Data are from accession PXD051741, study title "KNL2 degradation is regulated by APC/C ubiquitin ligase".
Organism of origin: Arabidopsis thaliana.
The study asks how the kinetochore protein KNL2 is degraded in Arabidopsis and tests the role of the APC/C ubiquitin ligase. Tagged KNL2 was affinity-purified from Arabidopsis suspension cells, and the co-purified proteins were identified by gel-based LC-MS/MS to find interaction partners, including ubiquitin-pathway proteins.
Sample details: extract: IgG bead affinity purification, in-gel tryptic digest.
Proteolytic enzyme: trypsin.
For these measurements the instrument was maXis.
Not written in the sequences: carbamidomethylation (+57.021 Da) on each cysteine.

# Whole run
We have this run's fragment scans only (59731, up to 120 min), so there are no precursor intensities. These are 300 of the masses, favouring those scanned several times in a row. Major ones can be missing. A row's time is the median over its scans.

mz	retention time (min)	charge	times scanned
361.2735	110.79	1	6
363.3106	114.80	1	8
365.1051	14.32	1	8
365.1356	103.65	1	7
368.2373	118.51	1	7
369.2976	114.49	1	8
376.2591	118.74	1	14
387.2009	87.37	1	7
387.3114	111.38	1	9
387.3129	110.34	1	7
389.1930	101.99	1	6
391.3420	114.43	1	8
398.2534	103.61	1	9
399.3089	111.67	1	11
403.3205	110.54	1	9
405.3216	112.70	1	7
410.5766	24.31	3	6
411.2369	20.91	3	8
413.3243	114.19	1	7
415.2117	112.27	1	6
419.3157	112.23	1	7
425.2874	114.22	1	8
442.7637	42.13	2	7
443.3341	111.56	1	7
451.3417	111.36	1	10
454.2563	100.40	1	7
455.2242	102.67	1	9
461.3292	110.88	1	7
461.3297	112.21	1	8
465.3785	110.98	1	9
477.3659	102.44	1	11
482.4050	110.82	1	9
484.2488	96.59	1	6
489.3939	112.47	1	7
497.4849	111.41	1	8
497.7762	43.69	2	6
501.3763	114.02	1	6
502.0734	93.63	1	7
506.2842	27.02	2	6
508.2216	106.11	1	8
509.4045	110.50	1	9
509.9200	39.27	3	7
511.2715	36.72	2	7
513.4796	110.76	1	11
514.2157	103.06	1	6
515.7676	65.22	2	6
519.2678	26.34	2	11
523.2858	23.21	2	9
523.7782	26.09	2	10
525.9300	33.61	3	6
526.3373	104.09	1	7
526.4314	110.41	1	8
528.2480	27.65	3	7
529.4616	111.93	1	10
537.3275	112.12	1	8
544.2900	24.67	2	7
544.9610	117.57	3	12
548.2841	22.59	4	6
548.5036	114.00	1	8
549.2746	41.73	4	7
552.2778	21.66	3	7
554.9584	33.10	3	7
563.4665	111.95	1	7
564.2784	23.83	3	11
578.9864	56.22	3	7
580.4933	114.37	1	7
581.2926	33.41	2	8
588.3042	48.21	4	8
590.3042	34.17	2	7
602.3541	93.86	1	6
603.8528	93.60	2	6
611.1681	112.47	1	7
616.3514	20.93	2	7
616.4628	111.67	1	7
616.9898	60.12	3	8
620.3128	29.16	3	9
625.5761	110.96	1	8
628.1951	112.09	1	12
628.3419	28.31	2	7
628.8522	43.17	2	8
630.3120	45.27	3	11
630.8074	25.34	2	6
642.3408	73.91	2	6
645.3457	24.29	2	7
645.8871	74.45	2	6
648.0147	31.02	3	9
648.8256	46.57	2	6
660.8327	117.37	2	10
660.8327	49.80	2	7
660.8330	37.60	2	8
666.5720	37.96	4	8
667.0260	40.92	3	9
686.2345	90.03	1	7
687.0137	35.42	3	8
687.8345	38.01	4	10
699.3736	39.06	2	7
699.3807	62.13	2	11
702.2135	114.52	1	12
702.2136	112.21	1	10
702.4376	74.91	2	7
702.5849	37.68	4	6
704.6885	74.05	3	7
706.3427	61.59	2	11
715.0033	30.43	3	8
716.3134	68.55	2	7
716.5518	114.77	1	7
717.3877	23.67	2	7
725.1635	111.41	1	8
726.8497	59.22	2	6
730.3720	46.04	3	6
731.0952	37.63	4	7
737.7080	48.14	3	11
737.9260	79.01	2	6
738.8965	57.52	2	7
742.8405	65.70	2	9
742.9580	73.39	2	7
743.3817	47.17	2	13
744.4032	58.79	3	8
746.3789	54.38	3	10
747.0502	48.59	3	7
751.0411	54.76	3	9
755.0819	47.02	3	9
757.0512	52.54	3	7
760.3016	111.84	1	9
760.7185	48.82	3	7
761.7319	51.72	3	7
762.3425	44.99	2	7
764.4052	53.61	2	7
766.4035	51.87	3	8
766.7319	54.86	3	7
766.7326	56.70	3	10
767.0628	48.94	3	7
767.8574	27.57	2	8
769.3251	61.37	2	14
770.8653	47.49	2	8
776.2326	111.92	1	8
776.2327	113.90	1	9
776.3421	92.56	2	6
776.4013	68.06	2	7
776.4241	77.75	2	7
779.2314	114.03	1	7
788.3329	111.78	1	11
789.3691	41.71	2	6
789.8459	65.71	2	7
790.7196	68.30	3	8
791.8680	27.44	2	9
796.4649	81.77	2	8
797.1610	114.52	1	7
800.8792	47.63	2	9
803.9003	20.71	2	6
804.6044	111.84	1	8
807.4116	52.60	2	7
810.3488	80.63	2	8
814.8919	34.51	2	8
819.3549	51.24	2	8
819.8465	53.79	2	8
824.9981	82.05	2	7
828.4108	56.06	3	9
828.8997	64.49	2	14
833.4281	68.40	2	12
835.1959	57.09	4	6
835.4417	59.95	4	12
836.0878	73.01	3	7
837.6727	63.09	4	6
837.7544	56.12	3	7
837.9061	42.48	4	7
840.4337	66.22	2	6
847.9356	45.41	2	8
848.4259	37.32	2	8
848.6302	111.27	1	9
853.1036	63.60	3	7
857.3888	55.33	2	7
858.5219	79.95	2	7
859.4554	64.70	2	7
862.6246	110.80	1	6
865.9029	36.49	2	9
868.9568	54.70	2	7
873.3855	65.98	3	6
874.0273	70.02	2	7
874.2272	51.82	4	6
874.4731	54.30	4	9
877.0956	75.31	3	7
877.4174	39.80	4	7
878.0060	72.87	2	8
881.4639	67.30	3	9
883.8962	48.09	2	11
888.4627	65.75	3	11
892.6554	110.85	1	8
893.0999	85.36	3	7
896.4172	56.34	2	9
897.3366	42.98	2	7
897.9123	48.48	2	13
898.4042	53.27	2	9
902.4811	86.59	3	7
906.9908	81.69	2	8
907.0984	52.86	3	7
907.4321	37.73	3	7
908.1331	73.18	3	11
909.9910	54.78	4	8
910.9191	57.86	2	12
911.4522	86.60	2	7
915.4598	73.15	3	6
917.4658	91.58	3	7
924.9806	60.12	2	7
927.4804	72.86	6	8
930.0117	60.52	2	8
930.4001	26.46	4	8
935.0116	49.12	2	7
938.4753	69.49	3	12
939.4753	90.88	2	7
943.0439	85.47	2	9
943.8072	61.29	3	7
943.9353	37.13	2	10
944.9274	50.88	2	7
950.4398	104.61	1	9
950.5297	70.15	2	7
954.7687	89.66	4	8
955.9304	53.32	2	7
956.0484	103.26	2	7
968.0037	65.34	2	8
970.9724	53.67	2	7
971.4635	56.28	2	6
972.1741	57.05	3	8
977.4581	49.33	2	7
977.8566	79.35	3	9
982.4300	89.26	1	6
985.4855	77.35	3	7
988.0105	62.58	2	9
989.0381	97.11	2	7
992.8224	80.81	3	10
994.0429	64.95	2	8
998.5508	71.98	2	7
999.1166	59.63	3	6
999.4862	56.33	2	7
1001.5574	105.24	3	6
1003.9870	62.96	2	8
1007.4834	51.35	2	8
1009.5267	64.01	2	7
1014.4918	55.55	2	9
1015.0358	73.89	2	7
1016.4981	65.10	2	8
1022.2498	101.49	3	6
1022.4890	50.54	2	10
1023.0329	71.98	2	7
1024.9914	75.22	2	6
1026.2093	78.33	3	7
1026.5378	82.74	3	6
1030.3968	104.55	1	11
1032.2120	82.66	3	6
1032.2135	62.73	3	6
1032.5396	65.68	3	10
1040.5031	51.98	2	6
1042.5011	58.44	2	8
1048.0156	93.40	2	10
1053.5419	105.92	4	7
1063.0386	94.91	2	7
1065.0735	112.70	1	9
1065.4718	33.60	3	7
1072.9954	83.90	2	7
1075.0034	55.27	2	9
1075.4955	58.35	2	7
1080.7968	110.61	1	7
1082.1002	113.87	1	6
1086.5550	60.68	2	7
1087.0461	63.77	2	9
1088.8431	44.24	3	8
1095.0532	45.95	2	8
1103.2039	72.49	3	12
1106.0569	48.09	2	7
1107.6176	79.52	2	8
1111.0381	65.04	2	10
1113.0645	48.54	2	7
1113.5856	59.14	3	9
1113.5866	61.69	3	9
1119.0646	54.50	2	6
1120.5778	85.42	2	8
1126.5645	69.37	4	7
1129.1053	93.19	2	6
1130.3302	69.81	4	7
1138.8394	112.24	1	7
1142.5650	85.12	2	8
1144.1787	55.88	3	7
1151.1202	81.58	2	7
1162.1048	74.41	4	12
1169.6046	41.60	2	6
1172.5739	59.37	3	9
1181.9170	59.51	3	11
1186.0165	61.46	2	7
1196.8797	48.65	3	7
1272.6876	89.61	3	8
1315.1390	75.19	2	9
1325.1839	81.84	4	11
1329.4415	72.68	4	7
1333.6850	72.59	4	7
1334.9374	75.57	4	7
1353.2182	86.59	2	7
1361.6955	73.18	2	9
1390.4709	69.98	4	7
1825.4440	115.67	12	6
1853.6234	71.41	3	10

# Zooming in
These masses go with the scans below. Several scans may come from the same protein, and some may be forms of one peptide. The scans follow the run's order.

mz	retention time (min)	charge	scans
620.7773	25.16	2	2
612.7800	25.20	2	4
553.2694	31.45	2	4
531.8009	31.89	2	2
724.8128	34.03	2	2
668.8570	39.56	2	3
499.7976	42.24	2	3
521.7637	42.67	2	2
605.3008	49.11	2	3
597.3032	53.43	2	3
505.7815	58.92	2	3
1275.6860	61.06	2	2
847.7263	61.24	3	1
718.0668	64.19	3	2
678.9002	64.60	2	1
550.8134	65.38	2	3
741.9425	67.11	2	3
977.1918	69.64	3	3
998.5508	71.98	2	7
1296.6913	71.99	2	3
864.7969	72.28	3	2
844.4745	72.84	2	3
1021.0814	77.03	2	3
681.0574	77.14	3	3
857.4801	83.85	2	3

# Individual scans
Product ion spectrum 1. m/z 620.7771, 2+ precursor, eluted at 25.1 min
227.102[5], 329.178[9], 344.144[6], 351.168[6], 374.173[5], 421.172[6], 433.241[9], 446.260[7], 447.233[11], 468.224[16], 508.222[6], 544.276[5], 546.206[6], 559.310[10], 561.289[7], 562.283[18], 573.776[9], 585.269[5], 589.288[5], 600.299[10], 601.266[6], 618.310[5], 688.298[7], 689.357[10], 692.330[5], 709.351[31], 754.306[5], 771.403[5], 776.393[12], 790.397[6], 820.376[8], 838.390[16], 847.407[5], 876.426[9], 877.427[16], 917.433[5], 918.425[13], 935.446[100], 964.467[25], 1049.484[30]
Peptide call: EM[+15.9949]STSELSGGAR
Confidence in the match: probable, 90%
Competing matches: n/a
From: Dynamin-related protein 3B (DRP3B, Q8LFT2) (or a close relative)
Labelled peaks: 447.233 -> y5; 689.357 -> y7; 776.393 -> y8; 877.427 -> y9; 964.467 -> y10

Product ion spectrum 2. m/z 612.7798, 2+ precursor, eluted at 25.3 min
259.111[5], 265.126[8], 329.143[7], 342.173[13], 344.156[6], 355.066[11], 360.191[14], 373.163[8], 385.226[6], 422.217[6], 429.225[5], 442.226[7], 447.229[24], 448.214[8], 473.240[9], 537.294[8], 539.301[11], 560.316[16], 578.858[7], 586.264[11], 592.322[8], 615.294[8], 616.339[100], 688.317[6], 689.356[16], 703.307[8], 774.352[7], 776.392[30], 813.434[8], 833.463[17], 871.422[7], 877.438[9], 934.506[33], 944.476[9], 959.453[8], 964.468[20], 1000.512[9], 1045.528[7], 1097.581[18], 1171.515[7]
Compared with scan 1, this peptide measures about 15.99 Da lighter. Shared peaks include that scan's y5, y7, y8, y9 and y10.
Peptide call: EMSTSELSGGAR
Confidence in the match: confident, 99%
Competing matches: n/a
From: Dynamin-related protein 3B (DRP3B, Q8LFT2) (or a close relative)
Labelled peaks: 447.229 -> y5; 560.316 -> y6; 689.356 -> y7; 776.392 -> y8; 877.438 -> y9; 964.468 -> y10; 429.225 -> y5-H2O

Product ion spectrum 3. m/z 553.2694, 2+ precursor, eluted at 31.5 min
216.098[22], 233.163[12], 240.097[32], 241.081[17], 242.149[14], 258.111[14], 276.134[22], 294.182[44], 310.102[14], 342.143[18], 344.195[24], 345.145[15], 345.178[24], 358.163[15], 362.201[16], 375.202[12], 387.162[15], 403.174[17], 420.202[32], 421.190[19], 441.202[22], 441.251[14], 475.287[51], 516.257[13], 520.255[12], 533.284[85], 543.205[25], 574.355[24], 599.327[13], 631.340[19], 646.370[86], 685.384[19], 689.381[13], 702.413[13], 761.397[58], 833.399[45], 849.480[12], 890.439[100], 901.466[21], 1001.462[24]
Peptide call: SQEDILMNR
Confidence in the match: confident, 99%
Competing matches: n/a
From: Dynamin-related protein 3B (DRP3B, Q8LFT2)
Labelled peaks: 420.202 -> y3; 533.284 -> y4; 646.370 -> y5; 761.397 -> y6; 890.439 -> y7; 216.098 -> b2; 403.174 -> y3-NH3; 516.257 -> y4-NH3; 1001.462 -> y8-NH3; 240.097 -> int. QE-H2O; 258.111 -> int. QE; 358.163 -> int. EDI

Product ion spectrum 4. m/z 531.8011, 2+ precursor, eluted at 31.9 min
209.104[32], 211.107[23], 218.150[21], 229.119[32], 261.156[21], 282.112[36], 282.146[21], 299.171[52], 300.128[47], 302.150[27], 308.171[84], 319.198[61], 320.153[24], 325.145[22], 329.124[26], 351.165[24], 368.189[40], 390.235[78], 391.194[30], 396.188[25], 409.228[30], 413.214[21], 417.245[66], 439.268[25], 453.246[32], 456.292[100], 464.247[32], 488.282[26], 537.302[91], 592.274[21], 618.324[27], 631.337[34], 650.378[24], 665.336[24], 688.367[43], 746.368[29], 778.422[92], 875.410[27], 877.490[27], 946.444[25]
Peptide call: INNALFATAK
Confidence in the match: confident, 99%
Competing matches: n/a
From: Dynamin-related protein 3B (DRP3B, Q8LFT2)
Labelled peaks: 218.150 -> y2; 319.198 -> y3; 390.235 -> y4; 537.302 -> y5; 413.214 -> b4; 409.228 -> y8-H2O²⁺; 211.107 -> b2-NH3; 396.188 -> b4-NH3; 299.171 -> int. NAL; 300.128 -> int. NNA
Likely also present: LAEDVDLER, 2+, precursor 530.27. Ions: 417.245 -> y3; 631.337 -> y5; 746.368 -> y6; 875.410 -> y7; 946.444 -> y8

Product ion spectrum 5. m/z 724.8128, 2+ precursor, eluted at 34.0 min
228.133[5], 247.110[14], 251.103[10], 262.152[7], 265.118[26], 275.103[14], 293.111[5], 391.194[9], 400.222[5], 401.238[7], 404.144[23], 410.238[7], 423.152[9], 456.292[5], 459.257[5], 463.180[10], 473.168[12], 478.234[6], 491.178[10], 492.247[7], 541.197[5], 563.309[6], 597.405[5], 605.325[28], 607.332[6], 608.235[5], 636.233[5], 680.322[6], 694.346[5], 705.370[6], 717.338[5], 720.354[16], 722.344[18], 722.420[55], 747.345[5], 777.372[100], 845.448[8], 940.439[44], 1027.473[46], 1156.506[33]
Peptide call: EYESYGDITESR
Confidence in the match: confident, 99%
Competing matches: n/a
From: Dynamin-related protein 3B (DRP3B, Q8LFT2)
Labelled peaks: 262.152 -> y2; 391.194 -> y3; 492.247 -> y4; 605.325 -> y5; 720.354 -> y6; 777.372 -> y7; 940.439 -> y8; 1027.473 -> y9; 1156.506 -> y10; 293.111 -> b2; 275.103 -> b2-H2O; 404.144 -> b3-H2O; 491.178 -> b4-H2O; 265.118 -> a2; 251.103 -> int. SY; 423.152 -> int. SYGD

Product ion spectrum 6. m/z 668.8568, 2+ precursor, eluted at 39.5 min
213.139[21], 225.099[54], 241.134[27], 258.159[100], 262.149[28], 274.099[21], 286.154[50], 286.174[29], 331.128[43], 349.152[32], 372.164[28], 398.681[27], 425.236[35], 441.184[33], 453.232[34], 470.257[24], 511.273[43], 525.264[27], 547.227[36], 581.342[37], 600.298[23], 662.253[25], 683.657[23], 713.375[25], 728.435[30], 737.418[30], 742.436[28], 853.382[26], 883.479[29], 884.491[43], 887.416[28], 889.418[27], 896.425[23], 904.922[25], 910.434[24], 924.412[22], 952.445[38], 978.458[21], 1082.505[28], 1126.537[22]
Peptide call: AIMHFLVNYTK
Confidence in the match: confident, 99%
Competing matches: n/a
From: Dynamin-related protein 3B (DRP3B, Q8LFT2)
Labelled peaks: 525.264 -> y4; 737.418 -> y6; 884.491 -> y7; 511.273 -> y8²⁺; 453.232 -> b4; 600.298 -> b5; 713.375 -> b6

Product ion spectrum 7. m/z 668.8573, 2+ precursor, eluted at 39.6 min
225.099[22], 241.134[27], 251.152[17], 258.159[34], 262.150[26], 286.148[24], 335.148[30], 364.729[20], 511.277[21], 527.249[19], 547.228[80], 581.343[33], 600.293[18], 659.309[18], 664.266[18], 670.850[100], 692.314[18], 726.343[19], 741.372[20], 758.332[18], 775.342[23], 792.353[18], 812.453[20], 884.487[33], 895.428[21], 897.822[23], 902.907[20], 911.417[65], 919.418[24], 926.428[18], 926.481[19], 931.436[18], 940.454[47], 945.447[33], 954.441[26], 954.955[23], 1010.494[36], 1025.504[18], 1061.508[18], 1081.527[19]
The same precursor as scan 6 and at about the same time. Shared peaks include scan 6's b5, y7 and y8²⁺.
Peptide call: AIMHFLVNYTK
Confidence in the match: probable, 90%
Competing matches: n/a
From: Dynamin-related protein 3B (DRP3B, Q8LFT2)
Labelled peaks: 884.487 -> y7; 511.277 -> y8²⁺; 600.293 -> b5; 812.453 -> b7; 926.481 -> b8

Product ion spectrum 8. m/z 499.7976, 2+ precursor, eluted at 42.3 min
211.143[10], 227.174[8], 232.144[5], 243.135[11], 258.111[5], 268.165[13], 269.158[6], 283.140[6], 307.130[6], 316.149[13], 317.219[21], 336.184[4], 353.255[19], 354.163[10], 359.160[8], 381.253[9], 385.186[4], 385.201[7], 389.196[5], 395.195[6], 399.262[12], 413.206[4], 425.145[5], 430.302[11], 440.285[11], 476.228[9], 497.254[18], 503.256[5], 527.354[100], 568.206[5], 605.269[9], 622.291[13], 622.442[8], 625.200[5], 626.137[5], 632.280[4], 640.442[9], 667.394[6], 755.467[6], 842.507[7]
Peptide call: GVSDIPIGLK
Confidence in the match: confident, 99%
Competing matches: n/a
From: Dynamin-related protein 3B (DRP3B, Q8LFT2)
Labelled peaks: 317.219 -> y3; 430.302 -> y4; 527.354 -> y5; 640.442 -> y6; 755.467 -> y7; 842.507 -> y8; 359.160 -> b4; 268.165 -> int. PIG; 316.149 -> int. SDI; 381.253 -> int. IPIG; 413.206 -> int. SDIP

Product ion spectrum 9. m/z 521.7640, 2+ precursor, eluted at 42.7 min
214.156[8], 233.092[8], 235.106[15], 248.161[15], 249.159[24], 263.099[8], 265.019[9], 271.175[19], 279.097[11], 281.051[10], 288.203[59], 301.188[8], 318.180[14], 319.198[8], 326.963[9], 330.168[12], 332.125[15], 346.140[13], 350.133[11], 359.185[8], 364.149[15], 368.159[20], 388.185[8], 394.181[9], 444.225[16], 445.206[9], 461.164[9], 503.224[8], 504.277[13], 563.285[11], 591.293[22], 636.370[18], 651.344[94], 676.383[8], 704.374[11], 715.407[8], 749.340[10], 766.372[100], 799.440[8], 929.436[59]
Peptide call: IYDFSEIR
Confidence in the match: confident, 99%
Competing matches: n/a
From: Dynamin-related protein 3B (DRP3B, Q8LFT2)
Labelled peaks: 288.203 -> y2; 504.277 -> y4; 651.344 -> y5; 766.372 -> y6; 929.436 -> y7; 271.175 -> y2-NH3; 749.340 -> y6-NH3; 249.159 -> a2; 235.106 -> int. FS; 279.097 -> int. YD; 330.168 -> int. SEI; 332.125 -> int. DFS-H2O; 346.140 -> int. FSE-H2O; 350.133 -> int. DFS; 364.149 -> int. FSE

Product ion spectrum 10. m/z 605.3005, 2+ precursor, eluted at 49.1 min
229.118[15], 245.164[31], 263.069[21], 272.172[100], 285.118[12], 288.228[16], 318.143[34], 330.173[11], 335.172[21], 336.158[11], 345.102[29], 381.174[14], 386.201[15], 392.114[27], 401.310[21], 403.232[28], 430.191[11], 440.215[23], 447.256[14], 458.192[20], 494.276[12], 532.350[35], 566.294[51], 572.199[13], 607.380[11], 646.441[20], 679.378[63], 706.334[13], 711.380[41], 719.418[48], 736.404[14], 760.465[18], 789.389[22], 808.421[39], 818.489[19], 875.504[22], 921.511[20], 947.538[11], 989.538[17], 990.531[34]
Peptide call: M[+15.9949]DEVIGNFLR
Confidence in the match: probable, 90%
Competing matches: n/a
From: Dynamin-related protein 3B (DRP3B, Q8LFT2)
Labelled peaks: 719.418 -> y6; 818.489 -> y7; 947.538 -> y8; 263.069 -> b2; 392.114 -> b3

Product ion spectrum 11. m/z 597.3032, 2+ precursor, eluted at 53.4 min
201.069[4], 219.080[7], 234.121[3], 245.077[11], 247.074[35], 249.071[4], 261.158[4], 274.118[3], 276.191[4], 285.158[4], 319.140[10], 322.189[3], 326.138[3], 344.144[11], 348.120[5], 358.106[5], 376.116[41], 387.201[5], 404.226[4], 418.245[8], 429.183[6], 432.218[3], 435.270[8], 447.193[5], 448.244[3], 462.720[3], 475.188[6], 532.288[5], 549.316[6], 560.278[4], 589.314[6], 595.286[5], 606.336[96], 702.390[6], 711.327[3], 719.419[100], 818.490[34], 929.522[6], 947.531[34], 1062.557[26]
Against scan 10, this peptide measures about 15.99 Da lighter. The peaks in common include scan 10's y6, y7 and y8. Shifted by that mass: scan 10's b2 to 247.074, b3 to 376.116.
Peptide call: MDEVIGNFLR
Confidence in the match: confident, 99%
Competing matches: n/a
From: Dynamin-related protein 3B (DRP3B, Q8LFT2)
Labelled peaks: 435.270 -> y3; 549.316 -> y4; 606.336 -> y5; 719.419 -> y6; 818.490 -> y7; 947.531 -> y8; 1062.557 -> y9; 247.074 -> b2; 376.116 -> b3; 475.188 -> b4; 418.245 -> y3-NH3; 532.288 -> y4-NH3; 589.314 -> y5-NH3; 702.390 -> y6-NH3; 929.522 -> y8-H2O; 358.106 -> b3-H2O; 219.080 -> a2; 348.120 -> a3; 447.193 -> a4; 245.077 -> int. DE; 261.158 -> int. FL; 285.158 -> int. IGN; 319.140 -> int. GNF; 326.138 -> int. DEV-H2O; 344.144 -> int. DEV

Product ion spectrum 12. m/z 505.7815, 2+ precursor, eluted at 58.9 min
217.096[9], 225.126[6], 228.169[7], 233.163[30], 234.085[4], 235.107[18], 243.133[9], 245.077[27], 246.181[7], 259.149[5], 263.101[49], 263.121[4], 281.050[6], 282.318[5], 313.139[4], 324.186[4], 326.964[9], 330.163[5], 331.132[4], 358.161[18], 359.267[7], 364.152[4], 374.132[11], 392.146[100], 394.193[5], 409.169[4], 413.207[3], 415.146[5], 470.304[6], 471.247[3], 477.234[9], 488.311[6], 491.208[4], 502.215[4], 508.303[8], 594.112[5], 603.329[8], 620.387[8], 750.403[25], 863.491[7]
Peptide call: FIFDELVK
Confidence in the match: confident, 99%
Competing matches: n/a
From: Dynamin-related protein 3B (DRP3B, Q8LFT2)
Labelled peaks: 246.181 -> y2; 359.267 -> y3; 488.311 -> y4; 603.329 -> y5; 750.403 -> y6; 863.491 -> y7; 228.169 -> y2-H2O; 470.304 -> y4-H2O; 233.163 -> a2; 358.161 -> int. DEL; 392.146 -> int. FDE

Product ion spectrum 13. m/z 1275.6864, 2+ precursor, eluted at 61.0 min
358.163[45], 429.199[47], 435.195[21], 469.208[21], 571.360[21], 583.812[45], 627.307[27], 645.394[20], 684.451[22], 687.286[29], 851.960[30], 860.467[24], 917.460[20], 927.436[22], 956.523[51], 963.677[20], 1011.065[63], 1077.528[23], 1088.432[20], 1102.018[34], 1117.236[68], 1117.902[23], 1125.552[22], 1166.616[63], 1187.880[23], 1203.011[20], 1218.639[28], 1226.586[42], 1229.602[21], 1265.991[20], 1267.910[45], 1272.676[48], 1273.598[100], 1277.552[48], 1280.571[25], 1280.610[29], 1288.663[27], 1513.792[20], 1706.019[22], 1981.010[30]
Peptide call: SVDDLPPSSASAVTPLGSSVIPIVNK
Confidence in the match: possible, 60%
Competing matches: n/a
From: Dynamin-related protein 3B (DRP3B, Q8LFT2), if the peptide is right
Labelled peaks: 1011.065 -> y21²⁺; 627.307 -> b6; 1226.586 -> b13; 1981.010 -> b21

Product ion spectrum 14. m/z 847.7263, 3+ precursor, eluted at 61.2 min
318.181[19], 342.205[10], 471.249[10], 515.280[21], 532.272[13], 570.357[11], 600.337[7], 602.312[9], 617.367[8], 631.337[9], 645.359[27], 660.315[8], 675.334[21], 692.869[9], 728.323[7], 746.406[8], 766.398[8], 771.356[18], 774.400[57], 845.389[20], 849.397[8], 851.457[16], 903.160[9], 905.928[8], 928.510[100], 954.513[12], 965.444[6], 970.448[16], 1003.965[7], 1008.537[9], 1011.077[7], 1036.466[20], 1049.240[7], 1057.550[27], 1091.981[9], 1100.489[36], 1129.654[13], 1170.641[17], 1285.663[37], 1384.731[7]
Peptide call: DLIEMEM[+15.9949]DYINTSHPNFIGGTK
Confidence in the match: possible, 60%
Competing matches: n/a
From: Dynamin-related protein 3B (DRP3B, Q8LFT2), if the peptide is right
Labelled peaks: 1057.550 -> y10; 905.928 -> y16²⁺; 970.448 -> y17²⁺; 1100.489 -> y19²⁺; 342.205 -> b3; 471.249 -> b4; 1091.981 -> y19-NH3²⁺

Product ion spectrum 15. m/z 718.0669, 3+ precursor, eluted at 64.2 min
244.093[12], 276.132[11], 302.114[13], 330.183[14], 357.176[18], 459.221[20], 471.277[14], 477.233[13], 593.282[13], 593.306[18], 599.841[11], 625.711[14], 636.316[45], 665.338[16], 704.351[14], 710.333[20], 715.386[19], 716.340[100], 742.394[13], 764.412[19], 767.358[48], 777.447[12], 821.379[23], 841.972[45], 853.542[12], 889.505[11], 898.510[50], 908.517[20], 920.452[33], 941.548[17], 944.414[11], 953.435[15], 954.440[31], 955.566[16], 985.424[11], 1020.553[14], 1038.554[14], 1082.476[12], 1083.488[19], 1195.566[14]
Peptide call: ENLIEELLKEPDELAIKR
Confidence in the match: probable, 90%
Competing matches: n/a
From: Dynamin-related protein 3B (DRP3B, Q8LFT2)
Labelled peaks: 941.548 -> y8; 471.277 -> y8²⁺; 599.841 -> y10²⁺; 777.447 -> y13²⁺; 841.972 -> y14²⁺; 898.510 -> y15²⁺; 244.093 -> b2; 357.176 -> b3; 889.505 -> y15-H2O²⁺; 710.333 -> b6-H2O

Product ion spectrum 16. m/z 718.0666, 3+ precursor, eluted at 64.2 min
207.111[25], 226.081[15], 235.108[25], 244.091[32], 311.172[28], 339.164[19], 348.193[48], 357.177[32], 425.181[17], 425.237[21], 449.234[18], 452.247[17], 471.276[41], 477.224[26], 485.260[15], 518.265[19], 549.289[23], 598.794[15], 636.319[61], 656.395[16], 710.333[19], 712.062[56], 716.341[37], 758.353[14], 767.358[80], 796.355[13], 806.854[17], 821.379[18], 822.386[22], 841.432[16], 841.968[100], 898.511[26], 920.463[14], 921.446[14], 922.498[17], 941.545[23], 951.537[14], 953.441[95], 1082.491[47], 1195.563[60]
The same precursor as scan 15 and at about the same time. Recurring here: that scan's b2, b3, y8, y8²⁺, y14²⁺ and y15²⁺.
Peptide call: ENLIEELLKEPDELAIKR
Confidence in the match: probable, 90%
Competing matches: n/a
From: Dynamin-related protein 3B (DRP3B, Q8LFT2)
Labelled peaks: 941.545 -> y8; 471.276 -> y8²⁺; 656.395 -> y11²⁺; 841.968 -> y14²⁺; 898.511 -> y15²⁺; 244.091 -> b2; 357.177 -> b3; 841.432 -> b7; 226.081 -> b2-H2O; 339.164 -> b3-H2O; 452.247 -> b4-H2O; 710.333 -> b6-H2O; 712.062 -> precursor-H2O³⁺; 485.260 -> int. LIEE

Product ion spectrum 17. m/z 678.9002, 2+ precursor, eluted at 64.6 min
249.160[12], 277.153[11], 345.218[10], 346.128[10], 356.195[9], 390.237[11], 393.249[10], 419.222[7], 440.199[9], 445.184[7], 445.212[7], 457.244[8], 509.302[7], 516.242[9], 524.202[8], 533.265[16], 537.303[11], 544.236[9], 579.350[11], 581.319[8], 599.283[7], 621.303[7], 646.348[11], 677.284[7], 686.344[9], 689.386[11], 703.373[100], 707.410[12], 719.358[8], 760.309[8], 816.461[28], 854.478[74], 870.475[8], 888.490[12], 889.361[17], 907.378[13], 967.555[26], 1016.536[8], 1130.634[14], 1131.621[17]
Peptide call: ILYIFQSVFVK
Confidence in the match: confident, 99%
Competing matches: n/a
From: Dynamin-related protein 3B (DRP3B, Q8LFT2)
Labelled peaks: 393.249 -> y3; 579.350 -> y5; 707.410 -> y6; 854.478 -> y7; 967.555 -> y8; 1130.634 -> y9; 390.237 -> b3; 419.222 -> y7-NH3²⁺; 537.303 -> int. LYIF
Likely also present: AEM[+15.9949]TLDETLEALGLNANSK, 3+, precursor 679.33. Ions: 533.265 -> y5; 646.348 -> y6; 677.284 -> b6; 703.373 -> y7; 816.461 -> y8; 1016.536 -> y10

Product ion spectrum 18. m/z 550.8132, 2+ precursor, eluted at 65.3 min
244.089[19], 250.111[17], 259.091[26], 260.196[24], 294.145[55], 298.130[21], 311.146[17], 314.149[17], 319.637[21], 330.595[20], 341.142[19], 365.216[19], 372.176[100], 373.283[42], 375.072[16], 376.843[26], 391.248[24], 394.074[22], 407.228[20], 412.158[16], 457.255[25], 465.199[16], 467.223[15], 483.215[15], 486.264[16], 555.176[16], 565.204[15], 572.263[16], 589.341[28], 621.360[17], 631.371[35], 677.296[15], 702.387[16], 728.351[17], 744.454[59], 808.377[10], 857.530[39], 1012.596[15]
Peptide call: ENLIEELLK
Confidence in the match: confident, 98%
Competing matches: n/a
From: Dynamin-related protein 3B (DRP3B, Q8LFT2)
Labelled peaks: 260.196 -> y2; 373.283 -> y3; 631.371 -> y5; 744.454 -> y6; 857.530 -> y7; 244.089 -> b2; 728.351 -> b6; 372.176 -> int. IEE

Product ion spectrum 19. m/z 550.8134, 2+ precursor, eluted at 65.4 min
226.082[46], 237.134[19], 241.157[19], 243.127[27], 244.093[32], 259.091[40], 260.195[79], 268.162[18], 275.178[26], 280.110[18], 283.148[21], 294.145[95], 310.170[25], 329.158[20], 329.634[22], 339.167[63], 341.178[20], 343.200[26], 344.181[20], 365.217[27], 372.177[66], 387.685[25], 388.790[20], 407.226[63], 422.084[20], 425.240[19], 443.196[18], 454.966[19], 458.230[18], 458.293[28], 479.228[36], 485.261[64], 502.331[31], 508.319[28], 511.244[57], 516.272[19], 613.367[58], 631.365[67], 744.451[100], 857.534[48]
Same precursor as scan 18 and at about the same time. Recurring here: scan 18's b2, y2, y5, y6 and y7.
Peptide call: ENLIEELLK
Confidence in the match: confident, 99%
Competing matches: n/a
From: Dynamin-related protein 3B (DRP3B, Q8LFT2)
Labelled peaks: 260.195 -> y2; 631.365 -> y5; 744.451 -> y6; 857.534 -> y7; 244.093 -> b2; 226.082 -> b2-H2O; 339.167 -> b3-H2O; 372.177 -> int. IEE; 485.261 -> int. LIEE

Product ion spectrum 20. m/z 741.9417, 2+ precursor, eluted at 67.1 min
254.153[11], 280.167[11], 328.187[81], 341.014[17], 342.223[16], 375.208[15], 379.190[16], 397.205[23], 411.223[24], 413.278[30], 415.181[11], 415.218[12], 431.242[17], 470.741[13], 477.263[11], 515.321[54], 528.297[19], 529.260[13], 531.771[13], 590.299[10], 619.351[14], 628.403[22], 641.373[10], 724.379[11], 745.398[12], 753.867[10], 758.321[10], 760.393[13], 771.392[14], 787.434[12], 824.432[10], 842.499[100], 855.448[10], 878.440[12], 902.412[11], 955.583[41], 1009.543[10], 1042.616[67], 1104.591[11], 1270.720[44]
Peptide call: VLDISLVDLPGITK
Confidence in the match: confident, 99%
Competing matches: n/a
From: Dynamin-related protein 3B (DRP3B, Q8LFT2)
Labelled peaks: 515.321 -> y5; 628.403 -> y6; 842.499 -> y8; 955.583 -> y9; 1042.616 -> y10; 1270.720 -> y12; 328.187 -> b3; 413.278 -> int. ISLV; 415.218 -> int. SLVD

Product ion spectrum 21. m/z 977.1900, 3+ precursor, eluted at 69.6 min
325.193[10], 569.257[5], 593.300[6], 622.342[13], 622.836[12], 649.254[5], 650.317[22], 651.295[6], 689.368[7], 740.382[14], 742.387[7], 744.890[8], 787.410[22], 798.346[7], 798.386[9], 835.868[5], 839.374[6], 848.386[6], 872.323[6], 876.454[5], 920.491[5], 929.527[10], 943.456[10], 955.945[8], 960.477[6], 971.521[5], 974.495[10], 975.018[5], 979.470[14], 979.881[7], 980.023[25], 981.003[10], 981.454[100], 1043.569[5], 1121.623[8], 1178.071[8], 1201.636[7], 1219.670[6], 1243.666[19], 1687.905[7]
Peptide call: LQDIFAQLGSQSTIALPQVAVVGSQSSGK
Confidence in the match: possible, 60%
Competing matches: n/a
From: Dynamin-related protein 3B (DRP3B, Q8LFT2), if the peptide is right
Labelled peaks: 593.300 -> y6; 650.317 -> y7; 1243.666 -> y13; 622.342 -> y13²⁺; 1121.623 -> y23²⁺; 929.527 -> b8; 1201.636 -> b11; 920.491 -> y19-NH3²⁺; 971.521 -> precursor-NH3³⁺; 325.193 -> int. PQV

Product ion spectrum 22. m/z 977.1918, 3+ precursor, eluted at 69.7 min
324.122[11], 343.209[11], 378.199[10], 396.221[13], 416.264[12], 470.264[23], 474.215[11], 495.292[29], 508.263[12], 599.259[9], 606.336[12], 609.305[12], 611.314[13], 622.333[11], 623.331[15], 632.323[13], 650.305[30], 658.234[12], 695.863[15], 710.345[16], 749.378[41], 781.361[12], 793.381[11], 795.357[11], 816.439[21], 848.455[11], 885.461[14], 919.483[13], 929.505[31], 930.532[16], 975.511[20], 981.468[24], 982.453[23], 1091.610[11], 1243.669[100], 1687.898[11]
Peptide call: LQDIFAQLGSQSTIALPQVAVVGSQSSGK
Confidence in the match: probable, 90%
Competing matches: n/a
From: Dynamin-related protein 3B (DRP3B, Q8LFT2)
Labelled peaks: 378.199 -> y4; 650.305 -> y7; 749.378 -> y8; 848.455 -> y9; 919.483 -> y10; 1243.669 -> y13; 622.333 -> y13²⁺; 470.264 -> b4; 816.439 -> b7; 929.505 -> b8; 495.292 -> int. PQVAV

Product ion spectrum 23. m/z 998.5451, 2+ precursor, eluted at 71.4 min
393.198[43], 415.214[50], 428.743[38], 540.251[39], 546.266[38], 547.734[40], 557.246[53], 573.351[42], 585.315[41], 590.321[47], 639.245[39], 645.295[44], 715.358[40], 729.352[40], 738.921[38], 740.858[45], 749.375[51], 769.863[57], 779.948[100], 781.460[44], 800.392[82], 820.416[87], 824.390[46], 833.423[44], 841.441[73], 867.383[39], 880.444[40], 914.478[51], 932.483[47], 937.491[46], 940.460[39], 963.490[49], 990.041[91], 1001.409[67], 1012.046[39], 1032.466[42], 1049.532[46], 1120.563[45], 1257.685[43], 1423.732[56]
Peptide call: ENLIEELLKEPDELAIK
Confidence in the match: probable, 90%
Competing matches: n/a
From: Dynamin-related protein 3B (DRP3B, Q8LFT2)
Labelled peaks: 573.351 -> y5; 914.478 -> y8; 841.441 -> b7; 1423.732 -> b12; 833.423 -> b14²⁺; 824.390 -> b7-NH3; 937.491 -> b8-NH3; 990.041 -> precursor-NH3²⁺

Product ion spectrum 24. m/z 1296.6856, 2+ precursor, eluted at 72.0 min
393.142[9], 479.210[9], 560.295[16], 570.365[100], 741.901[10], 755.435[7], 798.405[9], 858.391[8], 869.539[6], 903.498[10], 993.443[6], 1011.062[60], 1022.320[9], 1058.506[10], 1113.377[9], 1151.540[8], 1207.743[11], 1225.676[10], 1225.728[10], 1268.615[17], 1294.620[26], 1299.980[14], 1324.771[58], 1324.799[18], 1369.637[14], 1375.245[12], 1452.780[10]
Peptide call: [+42.0106]-SVDDLPPSSASAVTPLGSSVIPIVNK
Confidence in the match: possible, 60%
Competing matches: n/a
From: Dynamin-related protein 3B (DRP3B, Q8LFT2), if the peptide is right
Labelled peaks: 570.365 -> y5; 869.539 -> y8; 1324.771 -> y13; 1011.062 -> y21²⁺; 1369.637 -> b14; 993.443 -> b10-H2O

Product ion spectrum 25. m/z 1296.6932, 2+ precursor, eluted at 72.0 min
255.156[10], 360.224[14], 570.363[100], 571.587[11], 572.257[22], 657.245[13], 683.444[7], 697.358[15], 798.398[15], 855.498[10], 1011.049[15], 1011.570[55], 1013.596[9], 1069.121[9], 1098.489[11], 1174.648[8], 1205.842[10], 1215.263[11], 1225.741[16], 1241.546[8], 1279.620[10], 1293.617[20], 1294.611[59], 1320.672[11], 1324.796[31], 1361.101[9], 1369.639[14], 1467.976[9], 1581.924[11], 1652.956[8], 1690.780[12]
Peptide call: [+42.0106]-SVDDLPPSSASAVTPLGSSVIPIVNK
Confidence in the match: probable, 90%
Competing matches: n/a
From: Dynamin-related protein 3B (DRP3B, Q8LFT2)
Labelled peaks: 360.224 -> y3; 570.363 -> y5; 683.444 -> y6; 1013.596 -> y10; 1324.796 -> y13; 1581.924 -> y16; 1652.956 -> y17; 1011.049 -> y21²⁺; 572.257 -> b5; 1098.489 -> b11; 1369.639 -> b14

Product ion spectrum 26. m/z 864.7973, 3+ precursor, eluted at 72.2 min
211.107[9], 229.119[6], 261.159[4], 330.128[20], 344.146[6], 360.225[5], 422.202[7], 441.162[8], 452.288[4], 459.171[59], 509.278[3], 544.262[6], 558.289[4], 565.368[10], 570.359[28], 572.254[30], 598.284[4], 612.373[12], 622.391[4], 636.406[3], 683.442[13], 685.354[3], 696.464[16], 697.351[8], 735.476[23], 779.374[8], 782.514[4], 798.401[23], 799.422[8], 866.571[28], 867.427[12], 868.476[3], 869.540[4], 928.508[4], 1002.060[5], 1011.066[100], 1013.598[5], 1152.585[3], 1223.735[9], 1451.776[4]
Same neutral mass as scan 25, in a different charge state and at about the same time. The peaks in common include that scan's b5, y3, y5, y6, y10 and y21²⁺.
Peptide call: [+42.0106]-SVDDLPPSSASAVTPLGSSVIPIVNK
Confidence in the match: probable, 90%
Competing matches: n/a
From: Dynamin-related protein 3B (DRP3B, Q8LFT2)
Labelled peaks: 261.159 -> y2; 360.225 -> y3; 570.359 -> y5; 683.442 -> y6; 782.514 -> y7; 869.540 -> y8; 1013.598 -> y10; 1223.735 -> y12; 612.373 -> y12²⁺; 1011.066 -> y21²⁺; 229.119 -> b2; 344.146 -> b3; 459.171 -> b4; 572.254 -> b5; 1002.060 -> y21-H2O²⁺; 211.107 -> b2-H2O; 441.162 -> b4-H2O; 544.262 -> a5; 330.128 -> int. VDD

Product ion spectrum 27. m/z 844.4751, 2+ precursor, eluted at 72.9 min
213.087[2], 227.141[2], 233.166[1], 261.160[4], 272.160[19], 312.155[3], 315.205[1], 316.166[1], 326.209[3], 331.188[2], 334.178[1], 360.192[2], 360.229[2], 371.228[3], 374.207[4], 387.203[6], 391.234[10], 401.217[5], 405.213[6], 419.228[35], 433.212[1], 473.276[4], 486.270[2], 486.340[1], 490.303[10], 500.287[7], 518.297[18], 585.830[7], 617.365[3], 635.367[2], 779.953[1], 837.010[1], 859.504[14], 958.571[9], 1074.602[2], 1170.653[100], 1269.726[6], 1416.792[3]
Peptide call: SALFVPDVPFEVLVR
Confidence in the match: probable, 90%
Competing matches: n/a
From: Dynamin-related protein 3B (DRP3B, Q8LFT2) (or a close relative)
Labelled peaks: 486.340 -> y4; 859.504 -> y7; 958.571 -> y8; 1170.653 -> y10; 585.830 -> y10²⁺; 1269.726 -> y11; 635.367 -> y11²⁺; 1416.792 -> y12; 272.160 -> b3; 419.228 -> b4; 518.297 -> b5; 401.217 -> b4-H2O; 500.287 -> b5-H2O; 391.234 -> a4; 490.303 -> a5; 213.087 -> int. PD; 233.166 -> int. LF-CO; 261.160 -> int. LF; 312.155 -> int. VPD; 360.229 -> int. LFV

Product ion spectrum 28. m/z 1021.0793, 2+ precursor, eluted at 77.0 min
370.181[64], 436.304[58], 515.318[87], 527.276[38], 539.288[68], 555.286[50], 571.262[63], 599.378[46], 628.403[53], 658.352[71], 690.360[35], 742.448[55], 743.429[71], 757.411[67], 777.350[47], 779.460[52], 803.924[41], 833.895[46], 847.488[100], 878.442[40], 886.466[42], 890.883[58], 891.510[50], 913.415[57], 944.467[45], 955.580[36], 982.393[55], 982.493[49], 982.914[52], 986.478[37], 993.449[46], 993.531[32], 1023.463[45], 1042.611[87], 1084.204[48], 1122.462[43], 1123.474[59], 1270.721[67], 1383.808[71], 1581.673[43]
Relative to scan 20, the neutral mass is about 558.28 Da heavier. Shared peaks include that scan's y5, y6, y9, y10 and y12. Shifted by that mass: that scan's b3 to 886.466 (b8 here).
Peptide call: IFSPNVLDISLVDLPGITK
Confidence in the match: confident, 99%
Competing matches: n/a
From: Dynamin-related protein 3B (DRP3B, Q8LFT2)
Labelled peaks: 515.318 -> y5; 628.403 -> y6; 743.429 -> y7; 955.580 -> y9; 1042.611 -> y10; 1270.721 -> y12; 1383.808 -> y13; 847.488 -> y16²⁺; 658.352 -> b6; 886.466 -> b8

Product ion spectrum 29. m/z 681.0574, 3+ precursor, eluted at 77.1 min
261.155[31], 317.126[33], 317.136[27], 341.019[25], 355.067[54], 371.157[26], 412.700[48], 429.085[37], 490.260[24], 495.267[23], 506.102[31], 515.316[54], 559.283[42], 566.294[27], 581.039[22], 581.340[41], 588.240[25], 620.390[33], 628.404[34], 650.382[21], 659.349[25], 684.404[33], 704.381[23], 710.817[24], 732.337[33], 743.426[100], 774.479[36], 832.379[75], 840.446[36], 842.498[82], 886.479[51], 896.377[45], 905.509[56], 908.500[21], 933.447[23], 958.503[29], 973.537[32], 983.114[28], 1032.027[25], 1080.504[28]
The same neutral mass as scan 28, in a different charge state and at about the same time. Shared peaks include scan 28's b8, y5, y6 and y7.
Peptide call: IFSPNVLDISLVDLPGITK
Confidence in the match: probable, 90%
Competing matches: n/a
From: Dynamin-related protein 3B (DRP3B, Q8LFT2)
Labelled peaks: 515.316 -> y5; 628.404 -> y6; 743.426 -> y7; 842.498 -> y8; 261.155 -> b2; 559.283 -> b5; 886.479 -> b8

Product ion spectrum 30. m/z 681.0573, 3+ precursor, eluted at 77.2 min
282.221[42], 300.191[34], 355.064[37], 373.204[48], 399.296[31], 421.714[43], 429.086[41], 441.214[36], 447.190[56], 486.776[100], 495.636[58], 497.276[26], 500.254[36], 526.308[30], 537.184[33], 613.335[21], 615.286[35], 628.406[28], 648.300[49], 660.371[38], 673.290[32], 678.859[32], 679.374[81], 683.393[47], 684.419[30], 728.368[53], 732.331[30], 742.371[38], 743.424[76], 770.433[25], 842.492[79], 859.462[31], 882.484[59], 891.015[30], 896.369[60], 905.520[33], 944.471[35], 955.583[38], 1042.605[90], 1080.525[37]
Same precursor as scan 29 and at about the same time. The peaks in common include scan 29's y6, y7 and y8.
Peptide call: IFSPNVLDISLVDLPGITK
Confidence in the match: probable, 90%
Competing matches: n/a
From: Dynamin-related protein 3B (DRP3B, Q8LFT2)
Labelled peaks: 628.406 -> y6; 743.424 -> y7; 842.492 -> y8; 955.583 -> y9; 1042.605 -> y10; 891.015 -> y17²⁺; 683.393 -> y13-H2O²⁺; 882.484 -> y17-NH3²⁺; 300.191 -> int. SLV

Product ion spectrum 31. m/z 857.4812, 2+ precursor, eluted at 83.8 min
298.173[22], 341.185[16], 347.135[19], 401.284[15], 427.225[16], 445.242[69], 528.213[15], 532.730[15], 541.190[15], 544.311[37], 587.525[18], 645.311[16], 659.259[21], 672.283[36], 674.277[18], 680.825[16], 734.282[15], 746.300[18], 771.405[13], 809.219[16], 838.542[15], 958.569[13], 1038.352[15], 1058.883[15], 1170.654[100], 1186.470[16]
Peptide call: [+26.0157]-SALFVPDVPFEVLVR
Confidence in the match: possible, 40%
Competing matches: n/a
From: Dynamin-related protein 3B (DRP3B, Q8LFT2) (or a close relative), if the peptide is right
Labelled peaks: 958.569 -> y8; 1170.654 -> y10; 298.173 -> b3; 445.242 -> b4; 544.311 -> b5

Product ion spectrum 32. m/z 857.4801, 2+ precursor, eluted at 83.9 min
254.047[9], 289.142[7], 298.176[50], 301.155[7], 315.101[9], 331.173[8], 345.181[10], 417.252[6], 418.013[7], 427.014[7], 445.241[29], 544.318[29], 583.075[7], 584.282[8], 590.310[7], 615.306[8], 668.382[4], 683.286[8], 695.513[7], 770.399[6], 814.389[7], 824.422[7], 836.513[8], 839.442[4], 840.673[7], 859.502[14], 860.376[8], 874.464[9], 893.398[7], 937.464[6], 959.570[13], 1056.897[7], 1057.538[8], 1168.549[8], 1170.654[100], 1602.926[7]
Peptide call: [+26.0157]-SALFVPDVPFEVLVR
Confidence in the match: possible, 40%
Competing matches: n/a
From: Dynamin-related protein 3B (DRP3B, Q8LFT2) (or a close relative), if the peptide is right
Labelled peaks: 859.502 -> y7; 1170.654 -> y10; 298.176 -> b3; 445.241 -> b4; 544.318 -> b5; 417.252 -> a4

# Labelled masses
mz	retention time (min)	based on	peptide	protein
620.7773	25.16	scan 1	EM[+15.9949]STSELSGGAR	DRP3B (or a close relative)
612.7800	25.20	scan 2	EMSTSELSGGAR	DRP3B (or a close relative)
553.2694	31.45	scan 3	SQEDILMNR	DRP3B
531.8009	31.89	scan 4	INNALFATAK	DRP3B
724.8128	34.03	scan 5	EYESYGDITESR	DRP3B
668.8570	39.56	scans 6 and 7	AIMHFLVNYTK	DRP3B
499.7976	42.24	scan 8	GVSDIPIGLK	DRP3B
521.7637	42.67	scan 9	IYDFSEIR	DRP3B
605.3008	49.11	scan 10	M[+15.9949]DEVIGNFLR	DRP3B
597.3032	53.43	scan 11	MDEVIGNFLR	DRP3B
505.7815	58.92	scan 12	FIFDELVK	DRP3B
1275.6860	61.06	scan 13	SVDDLPPSSASAVTPLGSSVIPIVNK (uncertain)	DRP3B, if the peptide is right
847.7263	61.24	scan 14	DLIEMEM[+15.9949]DYINTSHPNFIGGTK (uncertain)	DRP3B, if the peptide is right
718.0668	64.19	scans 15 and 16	ENLIEELLKEPDELAIKR	DRP3B
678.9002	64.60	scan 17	ILYIFQSVFVK	DRP3B
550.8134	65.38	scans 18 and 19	ENLIEELLK	DRP3B
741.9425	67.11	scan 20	VLDISLVDLPGITK	DRP3B
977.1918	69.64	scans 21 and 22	LQDIFAQLGSQSTIALPQVAVVGSQSSGK	DRP3B
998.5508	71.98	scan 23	ENLIEELLKEPDELAIK	DRP3B
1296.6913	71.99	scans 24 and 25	[+42.0106]-SVDDLPPSSASAVTPLGSSVIPIVNK	DRP3B
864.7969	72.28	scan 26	[+42.0106]-SVDDLPPSSASAVTPLGSSVIPIVNK	DRP3B
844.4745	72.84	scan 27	SALFVPDVPFEVLVR	DRP3B (or a close relative)
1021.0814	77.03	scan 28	IFSPNVLDISLVDLPGITK	DRP3B
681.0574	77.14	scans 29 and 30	IFSPNVLDISLVDLPGITK	DRP3B
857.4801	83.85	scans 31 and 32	[+26.0157]-SALFVPDVPFEVLVR (only a guess)	DRP3B (or a close relative), if the peptide is right

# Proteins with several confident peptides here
- Scans 1, 2, 3, 4, 5, 6, 7, 8, 9, 10, 11, 12, 15, 16, 17, 18, 19, 20, 22, 23, 25, 26, 27, 28, 29 and 30: 18 peptides of Dynamin-related protein 3B (DRP3B, Q8LFT2). These scans cover residues 2-56, 112-119, 135-163, 259-267, 321-342, 370-392, 420-434, 450-457, 477-486, 679-689 and 703-720 of its 780 residues. 2 of the peptides could also come from a close relative. Scans 13, 14, 21, 24, 31 and 32 may belong here too.